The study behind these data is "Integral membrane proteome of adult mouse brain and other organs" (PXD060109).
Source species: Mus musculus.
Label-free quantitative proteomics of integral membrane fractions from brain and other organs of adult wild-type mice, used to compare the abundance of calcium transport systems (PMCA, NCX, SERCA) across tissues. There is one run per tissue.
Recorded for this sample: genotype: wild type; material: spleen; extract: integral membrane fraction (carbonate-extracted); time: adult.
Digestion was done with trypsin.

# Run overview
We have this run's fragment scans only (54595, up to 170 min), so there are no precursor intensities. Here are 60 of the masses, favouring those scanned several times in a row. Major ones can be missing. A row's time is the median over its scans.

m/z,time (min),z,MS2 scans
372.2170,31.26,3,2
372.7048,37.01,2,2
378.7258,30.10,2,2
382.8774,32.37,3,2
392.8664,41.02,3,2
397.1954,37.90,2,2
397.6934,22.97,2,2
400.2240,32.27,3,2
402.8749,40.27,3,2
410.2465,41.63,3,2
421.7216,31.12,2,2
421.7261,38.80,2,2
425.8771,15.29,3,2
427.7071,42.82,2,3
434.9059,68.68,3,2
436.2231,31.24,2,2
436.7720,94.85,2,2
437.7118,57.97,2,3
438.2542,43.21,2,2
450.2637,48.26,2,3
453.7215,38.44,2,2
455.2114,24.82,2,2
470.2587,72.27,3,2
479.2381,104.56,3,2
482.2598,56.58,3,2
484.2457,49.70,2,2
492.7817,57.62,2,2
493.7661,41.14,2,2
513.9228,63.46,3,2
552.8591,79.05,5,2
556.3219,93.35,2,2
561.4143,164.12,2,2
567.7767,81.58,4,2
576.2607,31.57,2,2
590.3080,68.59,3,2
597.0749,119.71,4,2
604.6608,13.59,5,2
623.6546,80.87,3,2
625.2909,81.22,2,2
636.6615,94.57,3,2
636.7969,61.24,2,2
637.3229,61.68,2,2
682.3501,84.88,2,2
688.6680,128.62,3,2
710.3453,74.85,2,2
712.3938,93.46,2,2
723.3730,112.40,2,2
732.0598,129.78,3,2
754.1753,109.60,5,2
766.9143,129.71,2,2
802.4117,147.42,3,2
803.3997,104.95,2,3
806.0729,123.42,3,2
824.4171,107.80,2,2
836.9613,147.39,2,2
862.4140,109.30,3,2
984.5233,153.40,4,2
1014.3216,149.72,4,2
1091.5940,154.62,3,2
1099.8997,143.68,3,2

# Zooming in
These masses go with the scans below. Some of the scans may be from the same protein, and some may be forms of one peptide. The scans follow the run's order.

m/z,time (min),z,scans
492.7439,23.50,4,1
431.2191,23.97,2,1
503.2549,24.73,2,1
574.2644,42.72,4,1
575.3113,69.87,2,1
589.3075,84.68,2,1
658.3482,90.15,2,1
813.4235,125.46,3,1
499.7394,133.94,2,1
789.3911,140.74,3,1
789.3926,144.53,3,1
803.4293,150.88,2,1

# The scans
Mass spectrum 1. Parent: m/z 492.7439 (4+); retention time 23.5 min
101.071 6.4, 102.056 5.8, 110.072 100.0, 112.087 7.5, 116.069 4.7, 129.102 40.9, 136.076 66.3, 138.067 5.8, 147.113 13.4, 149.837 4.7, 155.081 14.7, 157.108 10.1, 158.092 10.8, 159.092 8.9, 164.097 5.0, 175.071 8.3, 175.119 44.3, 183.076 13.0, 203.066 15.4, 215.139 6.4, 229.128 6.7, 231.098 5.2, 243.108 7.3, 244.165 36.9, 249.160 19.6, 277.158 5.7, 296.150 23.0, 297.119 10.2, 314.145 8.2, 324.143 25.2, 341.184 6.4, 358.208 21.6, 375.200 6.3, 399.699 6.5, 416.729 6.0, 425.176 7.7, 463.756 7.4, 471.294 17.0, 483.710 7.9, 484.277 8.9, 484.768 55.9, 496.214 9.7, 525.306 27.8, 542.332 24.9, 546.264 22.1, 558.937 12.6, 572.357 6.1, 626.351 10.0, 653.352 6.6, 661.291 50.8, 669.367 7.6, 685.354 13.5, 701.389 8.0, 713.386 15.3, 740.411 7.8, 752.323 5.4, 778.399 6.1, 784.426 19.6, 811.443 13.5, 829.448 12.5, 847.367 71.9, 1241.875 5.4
Annotated peaks: none
Best hit: unassigned

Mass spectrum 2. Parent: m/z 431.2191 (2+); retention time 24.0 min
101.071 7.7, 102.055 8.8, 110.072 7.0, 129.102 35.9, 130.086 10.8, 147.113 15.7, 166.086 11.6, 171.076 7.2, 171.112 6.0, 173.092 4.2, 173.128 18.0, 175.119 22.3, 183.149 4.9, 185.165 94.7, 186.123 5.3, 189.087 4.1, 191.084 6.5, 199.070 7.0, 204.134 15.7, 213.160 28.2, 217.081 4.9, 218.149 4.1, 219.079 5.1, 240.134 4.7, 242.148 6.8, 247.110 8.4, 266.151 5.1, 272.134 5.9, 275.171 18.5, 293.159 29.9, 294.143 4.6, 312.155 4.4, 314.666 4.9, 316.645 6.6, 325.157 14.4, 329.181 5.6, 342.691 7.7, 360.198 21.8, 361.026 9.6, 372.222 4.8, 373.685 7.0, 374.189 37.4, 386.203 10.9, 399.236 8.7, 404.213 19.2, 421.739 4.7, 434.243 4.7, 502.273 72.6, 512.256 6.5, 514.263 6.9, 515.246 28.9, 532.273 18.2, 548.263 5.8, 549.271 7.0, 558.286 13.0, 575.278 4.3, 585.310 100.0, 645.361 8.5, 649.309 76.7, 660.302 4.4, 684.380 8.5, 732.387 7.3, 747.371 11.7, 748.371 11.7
Annotated peaks: 147.113 y1 +K, 204.134 y2 +G, 275.171 y3 +A, 404.213 y4 +E, 532.273 y5 +Q, 645.361 y6 +L, 732.387 y7 +S, 217.081 b2 +ES, 129.102 y1-H2O, 130.086 y1-NH3, 186.123 y2-H2O, 386.203 y4-H2O, 514.263 y5-H2O, 515.246 y5-NH3, 314.666 y6-NH3++, 199.070 b2-H2O, 312.155 b3-H2O, 102.055 a1, 189.087 a2, 101.071 immonium Q
Best hit: ESLQEAGK
Probability correct: 99%
Also possible: n/a

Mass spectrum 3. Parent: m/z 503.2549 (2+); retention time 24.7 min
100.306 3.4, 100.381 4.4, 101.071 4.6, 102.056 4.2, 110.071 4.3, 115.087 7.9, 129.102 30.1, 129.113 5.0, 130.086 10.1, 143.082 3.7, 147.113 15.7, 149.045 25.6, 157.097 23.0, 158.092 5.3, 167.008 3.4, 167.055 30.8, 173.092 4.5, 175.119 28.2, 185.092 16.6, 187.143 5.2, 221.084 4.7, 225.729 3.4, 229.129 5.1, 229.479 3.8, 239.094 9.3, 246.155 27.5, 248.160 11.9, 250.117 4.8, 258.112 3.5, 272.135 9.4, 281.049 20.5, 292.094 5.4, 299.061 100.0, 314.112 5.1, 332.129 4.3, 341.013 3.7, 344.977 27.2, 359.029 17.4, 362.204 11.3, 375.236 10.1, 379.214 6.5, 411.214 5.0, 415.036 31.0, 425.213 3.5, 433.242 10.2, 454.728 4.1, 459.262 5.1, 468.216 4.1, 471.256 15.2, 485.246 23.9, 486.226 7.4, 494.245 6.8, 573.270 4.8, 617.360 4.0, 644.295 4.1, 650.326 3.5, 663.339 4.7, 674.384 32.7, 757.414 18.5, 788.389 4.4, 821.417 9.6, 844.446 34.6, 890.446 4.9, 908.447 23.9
Annotated peaks: 147.113 y1 +K, 248.160 y2 +T, 362.204 y3 +N, 433.242 y4 +A, 617.360 y6 +LA, 674.384 y7 +G, 821.417 y8 +M(+15.99), 411.214 y8++, 908.447 y9 +S, 454.728 y9++, 185.092 b2 +PS, 332.129 b3 +M(+15.99), 573.270 b6 +GLA, 129.102 y1-H2O, 130.086 y1-NH3, 379.214 y8-CH4SO++, 890.446 y9-H2O, 314.112 b3-H2O, 157.097 a2, 471.256 prec-CH4SO++, 494.245 prec-H2O++, 292.094 int. SM(+15.99)G
Best hit: PSM(+15.99)GLAANTK
Probability correct: 99%
Also possible: n/a

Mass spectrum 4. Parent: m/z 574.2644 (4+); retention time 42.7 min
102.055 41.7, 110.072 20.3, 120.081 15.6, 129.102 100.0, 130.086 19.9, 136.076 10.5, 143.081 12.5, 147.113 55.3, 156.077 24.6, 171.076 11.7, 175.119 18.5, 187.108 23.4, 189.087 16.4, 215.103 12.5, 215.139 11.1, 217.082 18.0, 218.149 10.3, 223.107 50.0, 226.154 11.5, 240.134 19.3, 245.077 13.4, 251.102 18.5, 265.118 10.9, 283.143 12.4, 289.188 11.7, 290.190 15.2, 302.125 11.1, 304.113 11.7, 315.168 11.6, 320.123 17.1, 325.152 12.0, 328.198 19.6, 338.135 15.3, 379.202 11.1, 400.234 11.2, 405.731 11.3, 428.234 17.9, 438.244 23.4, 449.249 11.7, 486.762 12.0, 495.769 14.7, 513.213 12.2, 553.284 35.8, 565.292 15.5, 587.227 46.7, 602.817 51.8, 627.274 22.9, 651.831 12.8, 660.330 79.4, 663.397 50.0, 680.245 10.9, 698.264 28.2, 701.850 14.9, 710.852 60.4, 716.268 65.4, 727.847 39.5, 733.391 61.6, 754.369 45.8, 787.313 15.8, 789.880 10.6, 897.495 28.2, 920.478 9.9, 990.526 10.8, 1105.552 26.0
Annotated peaks: 147.113 y1 +K, 379.202 y3 +TM, 733.391 y6 +PKE, 990.526 y8 +EK, 495.769 y8++, 1105.552 y9 +D, 553.284 y9++, 602.817 y10++ +V, 660.330 y11++ +D, 710.852 y12++ +T, 754.369 y13++ +S, 789.880 y14++ +A, 587.227 b5, 716.268 b6 +E, 787.313 b7 +A, 129.102 y1-H2O, 130.086 y1-NH3, 486.762 y8-H2O++, 701.850 y12-H2O++, 325.152 b3-H2O, 698.264 b6-H2O, 315.168 a3, 171.076 int. ST-H2O, 187.108 int. DV-CO, 189.087 int. ST, 215.103 int. DV, 217.082 int. TD, 226.154 int. KP, 245.077 int. ED, 304.113 int. STD, 102.055 immonium E
Best hit: (+27.99)-EGKEDEASTDVDEKPKETMK
Probability correct: 85%
Also possible: something else - 15%

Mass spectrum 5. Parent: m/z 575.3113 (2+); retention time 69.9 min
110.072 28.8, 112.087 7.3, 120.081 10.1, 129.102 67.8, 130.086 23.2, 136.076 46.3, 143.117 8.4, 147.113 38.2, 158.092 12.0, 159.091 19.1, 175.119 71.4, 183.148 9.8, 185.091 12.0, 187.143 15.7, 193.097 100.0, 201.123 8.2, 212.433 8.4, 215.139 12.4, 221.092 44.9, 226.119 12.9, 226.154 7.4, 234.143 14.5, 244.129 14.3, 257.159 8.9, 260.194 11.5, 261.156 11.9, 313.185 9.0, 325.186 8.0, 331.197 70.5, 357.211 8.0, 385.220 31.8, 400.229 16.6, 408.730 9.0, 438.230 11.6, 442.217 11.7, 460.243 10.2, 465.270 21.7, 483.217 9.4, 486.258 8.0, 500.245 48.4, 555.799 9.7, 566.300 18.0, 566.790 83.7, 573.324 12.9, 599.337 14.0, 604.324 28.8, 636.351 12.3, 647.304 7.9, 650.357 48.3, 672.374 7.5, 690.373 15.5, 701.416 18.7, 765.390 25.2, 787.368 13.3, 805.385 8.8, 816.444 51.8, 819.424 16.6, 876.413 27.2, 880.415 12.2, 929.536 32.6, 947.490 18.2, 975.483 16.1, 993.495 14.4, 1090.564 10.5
Annotated peaks: 147.113 y1 +K, 234.143 y2 +S, 331.197 y3 +P, 460.243 y4 +E, 573.324 y5 +L, 701.416 y6 +K, 816.444 y7 +D, 408.730 y7++, 929.536 y8 +L, 465.270 y8++, 221.092 b2 +GY, 690.373 b6, 819.424 b7 +E, 129.102 y1-H2O, 130.086 y1-NH3, 313.185 y3-H2O, 672.374 b6-H2O, 193.097 a2, 566.300 prec-H2O++, 566.790 prec-NH3++, 185.091 int. PS, 244.129 int. DK, 357.211 int. LDK, 486.258 int. DKLE, 136.076 immonium Y
Best hit: GYLDKLEPSK
Probability correct: 99%
Also possible: n/a

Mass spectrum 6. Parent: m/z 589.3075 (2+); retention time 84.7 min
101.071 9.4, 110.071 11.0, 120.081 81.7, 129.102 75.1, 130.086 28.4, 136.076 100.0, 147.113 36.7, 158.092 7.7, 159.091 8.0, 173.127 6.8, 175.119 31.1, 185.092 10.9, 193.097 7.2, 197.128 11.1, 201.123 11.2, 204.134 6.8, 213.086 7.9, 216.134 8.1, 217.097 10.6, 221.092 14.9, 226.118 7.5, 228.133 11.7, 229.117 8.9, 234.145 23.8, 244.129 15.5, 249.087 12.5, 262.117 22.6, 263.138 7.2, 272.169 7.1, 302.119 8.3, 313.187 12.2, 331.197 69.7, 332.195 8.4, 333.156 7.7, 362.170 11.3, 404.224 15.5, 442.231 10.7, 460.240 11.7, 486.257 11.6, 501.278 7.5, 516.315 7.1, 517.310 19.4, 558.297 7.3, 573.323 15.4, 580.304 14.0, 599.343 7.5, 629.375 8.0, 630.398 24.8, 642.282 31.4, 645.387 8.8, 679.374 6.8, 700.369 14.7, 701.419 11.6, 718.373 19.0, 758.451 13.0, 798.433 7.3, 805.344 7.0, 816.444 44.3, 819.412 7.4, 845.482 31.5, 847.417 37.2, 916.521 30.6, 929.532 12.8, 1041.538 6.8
Relative to scan 5, this peptide measures about 27.99 Da heavier. Shared peaks include that scan's y1, y2, y3, y4, y5, y6, y7 and y8. Shifted by that mass: that scan's b2 to 249.087, b6 to 718.373, b7 to 847.417.
Annotated peaks: 147.113 y1 +K, 234.145 y2 +S, 331.197 y3 +P, 460.240 y4 +E, 573.323 y5 +L, 701.419 y6 +K, 816.444 y7 +D, 929.532 y8 +L, 249.087 b2 +(+27.99)-GY, 362.170 b3 +L, 718.373 b6 +DKL, 847.417 b7 +E, 129.102 y1-H2O, 130.086 y1-NH3, 216.134 y2-H2O, 313.187 y3-H2O, 442.231 y4-H2O, 798.433 y7-H2O, 700.369 b6-H2O, 221.092 a2, 580.304 prec-H2O++, 185.092 int. PS, 201.123 int. LD-CO, 229.117 int. LD, 244.129 int. DK, 486.257 int. DKLE, 136.076 immonium Y
Best hit: (+27.99)-GYLDKLEPSK
Probability correct: 90%
Also possible: n/a

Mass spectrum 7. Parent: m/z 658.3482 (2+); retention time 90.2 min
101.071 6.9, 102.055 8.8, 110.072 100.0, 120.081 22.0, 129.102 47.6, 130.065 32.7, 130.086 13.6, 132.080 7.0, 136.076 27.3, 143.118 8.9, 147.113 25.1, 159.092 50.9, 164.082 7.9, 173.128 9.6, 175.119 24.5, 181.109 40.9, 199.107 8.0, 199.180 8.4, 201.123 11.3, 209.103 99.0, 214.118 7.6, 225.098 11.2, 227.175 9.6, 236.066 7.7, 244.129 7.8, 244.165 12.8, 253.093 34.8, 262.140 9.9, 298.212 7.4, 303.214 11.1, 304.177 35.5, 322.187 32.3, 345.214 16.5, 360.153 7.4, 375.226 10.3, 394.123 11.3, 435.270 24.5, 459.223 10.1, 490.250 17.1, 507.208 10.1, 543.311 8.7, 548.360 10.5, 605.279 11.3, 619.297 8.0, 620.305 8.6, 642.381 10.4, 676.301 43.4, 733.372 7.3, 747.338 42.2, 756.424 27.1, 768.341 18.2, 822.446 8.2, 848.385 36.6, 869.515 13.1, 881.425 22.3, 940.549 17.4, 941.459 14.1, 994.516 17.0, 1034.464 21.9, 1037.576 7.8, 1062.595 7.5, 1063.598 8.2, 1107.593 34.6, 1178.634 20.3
Annotated peaks: 147.113 y1 +K, 262.140 y2 +S(+27.99), 375.226 y3 +L, 490.250 y4 +D, 605.279 y5 +D, 768.341 y6 +Y, 881.425 y7 +I, 994.516 y8 +I, 1107.593 y9 +L, 1178.634 y10 +A, 209.103 b2 +HA, 322.187 b3 +L, 435.270 b4 +I, 548.360 b5 +I, 129.102 y1-H2O, 130.086 y1-NH3, 244.129 y2-H2O, 304.177 b3-H2O, 181.109 a2, 199.180 int. LI-CO, 227.175 int. LI, 298.212 int. ALI, 394.123 int. YDD, 507.208 int. IYDD, 110.072 immonium H, 136.076 immonium Y
Best hit: HALIIYDDLS(+27.99)K
Probability correct: 90%
Also possible: n/a

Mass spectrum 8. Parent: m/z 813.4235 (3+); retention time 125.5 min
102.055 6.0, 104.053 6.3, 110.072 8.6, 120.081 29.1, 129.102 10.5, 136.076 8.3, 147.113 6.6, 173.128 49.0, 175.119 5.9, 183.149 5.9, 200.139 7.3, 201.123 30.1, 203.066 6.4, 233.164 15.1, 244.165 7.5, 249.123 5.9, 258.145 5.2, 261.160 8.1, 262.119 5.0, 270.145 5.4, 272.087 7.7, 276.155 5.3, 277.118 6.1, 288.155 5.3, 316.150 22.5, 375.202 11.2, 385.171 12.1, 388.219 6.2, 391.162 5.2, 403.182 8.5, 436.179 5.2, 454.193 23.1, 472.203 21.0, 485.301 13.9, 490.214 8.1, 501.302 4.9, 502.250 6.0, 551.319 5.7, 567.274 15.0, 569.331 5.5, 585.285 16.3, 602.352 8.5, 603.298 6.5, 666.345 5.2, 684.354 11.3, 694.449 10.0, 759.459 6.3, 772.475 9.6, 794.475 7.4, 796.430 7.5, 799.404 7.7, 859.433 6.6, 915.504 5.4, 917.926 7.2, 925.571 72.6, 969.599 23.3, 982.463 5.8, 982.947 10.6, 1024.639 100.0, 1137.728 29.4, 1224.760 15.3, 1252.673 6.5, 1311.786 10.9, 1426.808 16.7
Annotated peaks: 175.119 y1 +R, 772.475 y7, 1252.673 y11, 915.504 y16++, 277.118 b2 +FE, 391.162 b3 +N, 585.285 b10-NH3++, 249.123 a2, 102.055 immonium E, 110.072 immonium H, 120.081 immonium F
Best hit: FENAFLS(+27.99)HVISQHQSLLGNIR
Probability correct: 35%
Also possible: something else - 65%

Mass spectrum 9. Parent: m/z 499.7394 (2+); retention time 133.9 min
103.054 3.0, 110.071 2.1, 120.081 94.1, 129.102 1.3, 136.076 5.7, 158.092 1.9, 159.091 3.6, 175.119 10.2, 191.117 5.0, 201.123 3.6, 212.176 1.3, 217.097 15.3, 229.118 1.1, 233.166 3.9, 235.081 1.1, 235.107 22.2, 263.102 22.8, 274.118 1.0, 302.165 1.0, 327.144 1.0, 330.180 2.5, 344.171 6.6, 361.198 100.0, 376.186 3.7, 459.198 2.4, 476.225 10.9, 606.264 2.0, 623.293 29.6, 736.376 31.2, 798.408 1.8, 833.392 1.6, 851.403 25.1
Annotated peaks: 175.119 y1 +R, 361.198 y2 +W, 476.225 y3 +D, 623.293 y4 +F, 736.376 y5 +I, 851.403 y6 +D, 263.102 b2 +FD, 376.186 b3 +I, 158.092 y1-NH3, 344.171 y2-NH3, 459.198 y3-NH3, 606.264 y4-NH3, 833.392 y6-H2O, 235.107 a2, 201.123 int. DI-CO, 229.118 int. DI, 120.081 immonium F, 159.091 immonium W
Best hit: FDIFDWR
Probability correct: 99%
Also possible: n/a

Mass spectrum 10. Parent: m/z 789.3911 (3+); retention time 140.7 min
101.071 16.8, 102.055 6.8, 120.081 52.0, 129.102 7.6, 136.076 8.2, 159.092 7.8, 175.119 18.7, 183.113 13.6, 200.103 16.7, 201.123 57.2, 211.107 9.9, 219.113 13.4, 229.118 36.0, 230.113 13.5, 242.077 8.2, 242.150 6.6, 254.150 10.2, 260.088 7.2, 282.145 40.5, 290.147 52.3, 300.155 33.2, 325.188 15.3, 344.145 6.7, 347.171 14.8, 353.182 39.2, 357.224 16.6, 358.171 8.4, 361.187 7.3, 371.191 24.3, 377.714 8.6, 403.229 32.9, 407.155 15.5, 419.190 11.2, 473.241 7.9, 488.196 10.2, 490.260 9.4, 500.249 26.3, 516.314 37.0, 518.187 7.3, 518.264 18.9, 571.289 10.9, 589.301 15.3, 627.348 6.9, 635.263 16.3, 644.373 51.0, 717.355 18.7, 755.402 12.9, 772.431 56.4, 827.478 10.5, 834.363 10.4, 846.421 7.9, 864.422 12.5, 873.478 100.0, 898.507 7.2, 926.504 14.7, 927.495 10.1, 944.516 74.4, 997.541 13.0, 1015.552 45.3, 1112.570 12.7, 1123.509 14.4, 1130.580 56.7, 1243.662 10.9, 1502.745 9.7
Annotated peaks: 175.119 y1 +R, 290.147 y2 +S(+27.99), 403.229 y3 +L, 516.314 y4 +L, 644.373 y5 +Q, 772.431 y6 +Q, 873.478 y7 +T, 944.516 y8 +A, 1015.552 y9 +A, 1130.580 y10 +D, 1243.662 y11 +L, 1502.745 y14 +GSD, 229.118 b2 +EV, 300.155 b3 +A, 371.191 b4 +A, 518.264 b5 +F, 589.301 b6 +A, 717.355 b7 +Q, 864.422 b8 +F, 1123.509 b11 +GSD, 627.348 y5-NH3, 755.402 y6-NH3, 377.714 y6-H2O++, 926.504 y8-H2O, 927.495 y8-NH3, 997.541 y9-H2O, 1112.570 y10-H2O, 211.107 b2-H2O, 282.145 b3-H2O, 353.182 b4-H2O, 500.249 b5-H2O, 571.289 b6-H2O, 846.421 b8-H2O, 102.055 a1, 201.123 a2, 200.103 int. AQ, 219.113 int. AF, 230.113 int. TQ, 242.077 int. GSD-H2O, 242.150 int. QL, 260.088 int. GSD, 344.145 int. DLD, 347.171 int. FAQ, 358.171 int. TQQ, 361.187 int. AAFA, 407.155 int. FGSD, 101.071 immonium Q, 120.081 immonium F
Best hit: EVAAFAQFGSDLDAATQQLLS(+27.99)R
Probability correct: 90%
Also possible: n/a

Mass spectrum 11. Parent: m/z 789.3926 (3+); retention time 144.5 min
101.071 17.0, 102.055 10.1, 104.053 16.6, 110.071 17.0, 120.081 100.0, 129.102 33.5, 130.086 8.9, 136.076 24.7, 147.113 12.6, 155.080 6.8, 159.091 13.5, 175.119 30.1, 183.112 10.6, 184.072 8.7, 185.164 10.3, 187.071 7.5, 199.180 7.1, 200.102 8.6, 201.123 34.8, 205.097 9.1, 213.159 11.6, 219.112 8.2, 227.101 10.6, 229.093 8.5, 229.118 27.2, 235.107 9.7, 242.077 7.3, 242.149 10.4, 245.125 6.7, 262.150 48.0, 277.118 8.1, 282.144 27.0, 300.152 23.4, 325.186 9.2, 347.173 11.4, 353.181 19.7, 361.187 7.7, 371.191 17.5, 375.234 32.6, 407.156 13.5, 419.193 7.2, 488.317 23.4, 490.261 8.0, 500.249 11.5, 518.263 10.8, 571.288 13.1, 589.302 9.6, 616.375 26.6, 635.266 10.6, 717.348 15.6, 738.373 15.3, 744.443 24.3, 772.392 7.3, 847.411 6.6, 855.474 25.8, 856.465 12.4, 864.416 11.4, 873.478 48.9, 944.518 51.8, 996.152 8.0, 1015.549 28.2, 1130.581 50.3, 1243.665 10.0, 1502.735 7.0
Same precursor as scan 10, but 4 min later. A modification may sit on another residue here, which would move the fragments between the two sites. Shared peaks include scan 10's b8, y1, y7, y8, y9, y10, y11 and y14.
Annotated peaks: 175.119 y1 +R, 262.150 y2 +S, 375.234 y3 +L, 488.317 y4 +L, 616.375 y5 +Q, 744.443 y6 +Q, 873.478 y7 +T(+27.99), 944.518 y8 +A, 1015.549 y9 +A, 1130.581 y10 +D, 1243.665 y11 +L, 1502.735 y14 +GSD, 229.118 b2 +EV, 300.152 b3 +A, 371.191 b4 +A, 518.263 b5 +F, 589.302 b6 +A, 717.348 b7 +Q, 864.416 b8 +F, 245.125 y2-NH3, 855.474 y7-H2O, 856.465 y7-NH3, 282.144 b3-H2O, 353.181 b4-H2O, 500.249 b5-H2O, 571.288 b6-H2O, 847.411 b8-NH3, 102.055 a1, 201.123 a2, 490.261 a5, 187.071 int. DA, 200.102 int. AQ, 205.097 int. FG, 219.112 int. AF, 242.149 int. QL, 347.173 int. FAQ, 361.187 int. AAFA, 407.156 int. FGSD, 101.071 immonium Q, 120.081 immonium F
Best hit: EVAAFAQFGSDLDAAT(+27.99)QQLLSR
Probability correct: 90%
Also possible: n/a

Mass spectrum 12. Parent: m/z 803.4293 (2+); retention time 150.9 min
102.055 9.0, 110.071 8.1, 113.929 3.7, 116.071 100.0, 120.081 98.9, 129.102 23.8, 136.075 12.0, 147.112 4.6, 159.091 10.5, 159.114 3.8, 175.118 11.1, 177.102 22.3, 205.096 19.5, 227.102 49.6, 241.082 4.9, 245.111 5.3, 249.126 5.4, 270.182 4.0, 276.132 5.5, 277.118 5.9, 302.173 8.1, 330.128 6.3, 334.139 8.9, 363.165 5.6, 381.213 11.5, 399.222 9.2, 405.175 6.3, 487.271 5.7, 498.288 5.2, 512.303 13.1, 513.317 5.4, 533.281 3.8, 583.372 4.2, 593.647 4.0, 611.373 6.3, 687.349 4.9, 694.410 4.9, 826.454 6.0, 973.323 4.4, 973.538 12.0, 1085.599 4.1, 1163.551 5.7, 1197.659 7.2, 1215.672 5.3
Annotated peaks: 116.071 y1 +P, 245.111 y2 +E, 270.182 b2 +(+27.99)-LK, 399.222 b3 +E, 512.303 b4 +I, 611.373 b5 +V, 826.454 b7 +TN, 973.538 b8 +F, 487.271 b8++, 227.102 y2-H2O, 381.213 b3-H2O, 694.410 b6-H2O, 1197.659 b11-NH3, 177.102 int. GF-CO, 205.096 int. GF, 276.132 int. AGF, 277.118 int. FE, 334.139 int. GFE, 363.165 int. TNF, 405.175 int. AGFE, 102.055 immonium E, 120.081 immonium F
Best hit: (+27.99)-LKEIVTNFLAGFEP
Probability correct: 85%
Also possible: LK(+27.99)EIVTNFLAGFEP - 5%
Positional isomers that this scan does not fully resolve.

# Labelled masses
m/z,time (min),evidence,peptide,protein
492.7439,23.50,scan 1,not assigned,-
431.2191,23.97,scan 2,ESLQEAGK,Slc16a1
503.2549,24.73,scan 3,PSM(+15.99)GLAANTK,Slc16a1
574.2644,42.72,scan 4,(+27.99)-EGKEDEASTDVDEKPKETMK,Slc16a1
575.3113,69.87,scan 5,GYLDKLEPSK,Atp5f1a
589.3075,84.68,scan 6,(+27.99)-GYLDKLEPSK,Atp5f1a
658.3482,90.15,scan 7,HALIIYDDLS(+27.99)K,Atp5f1a
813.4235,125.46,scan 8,FENAFLS(+27.99)HVISQHQSLLGNIR (only a guess),"Atp5f1a, if the peptide is right"
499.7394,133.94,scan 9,FDIFDWR,Slc16a1
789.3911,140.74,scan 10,EVAAFAQFGSDLDAATQQLLS(+27.99)R,Atp5f1a
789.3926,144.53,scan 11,EVAAFAQFGSDLDAAT(+27.99)QQLLSR,Atp5f1a
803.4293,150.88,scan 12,(+27.99)-LKEIVTNFLAGFEP (site uncertain),Atp5f1a

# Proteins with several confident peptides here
- Scans 2, 3, 4 and 9: 4 peptides of Monocarboxylate transporter 1 (Slc16a1, P53986). These scans cover residues 169-175, 212-219, 307-316 and 454-473 of its 493 residues.
- Scans 5, 6, 7, 10, 11 and 12: 4 peptides of ATP synthase F(1) complex subunit alpha, mitochondrial (Atp5f1a, Q03265). These scans cover residues 306-316, 442-463, 494-503 and 540-553 of its 553 residues. Scan 8 may belong here too.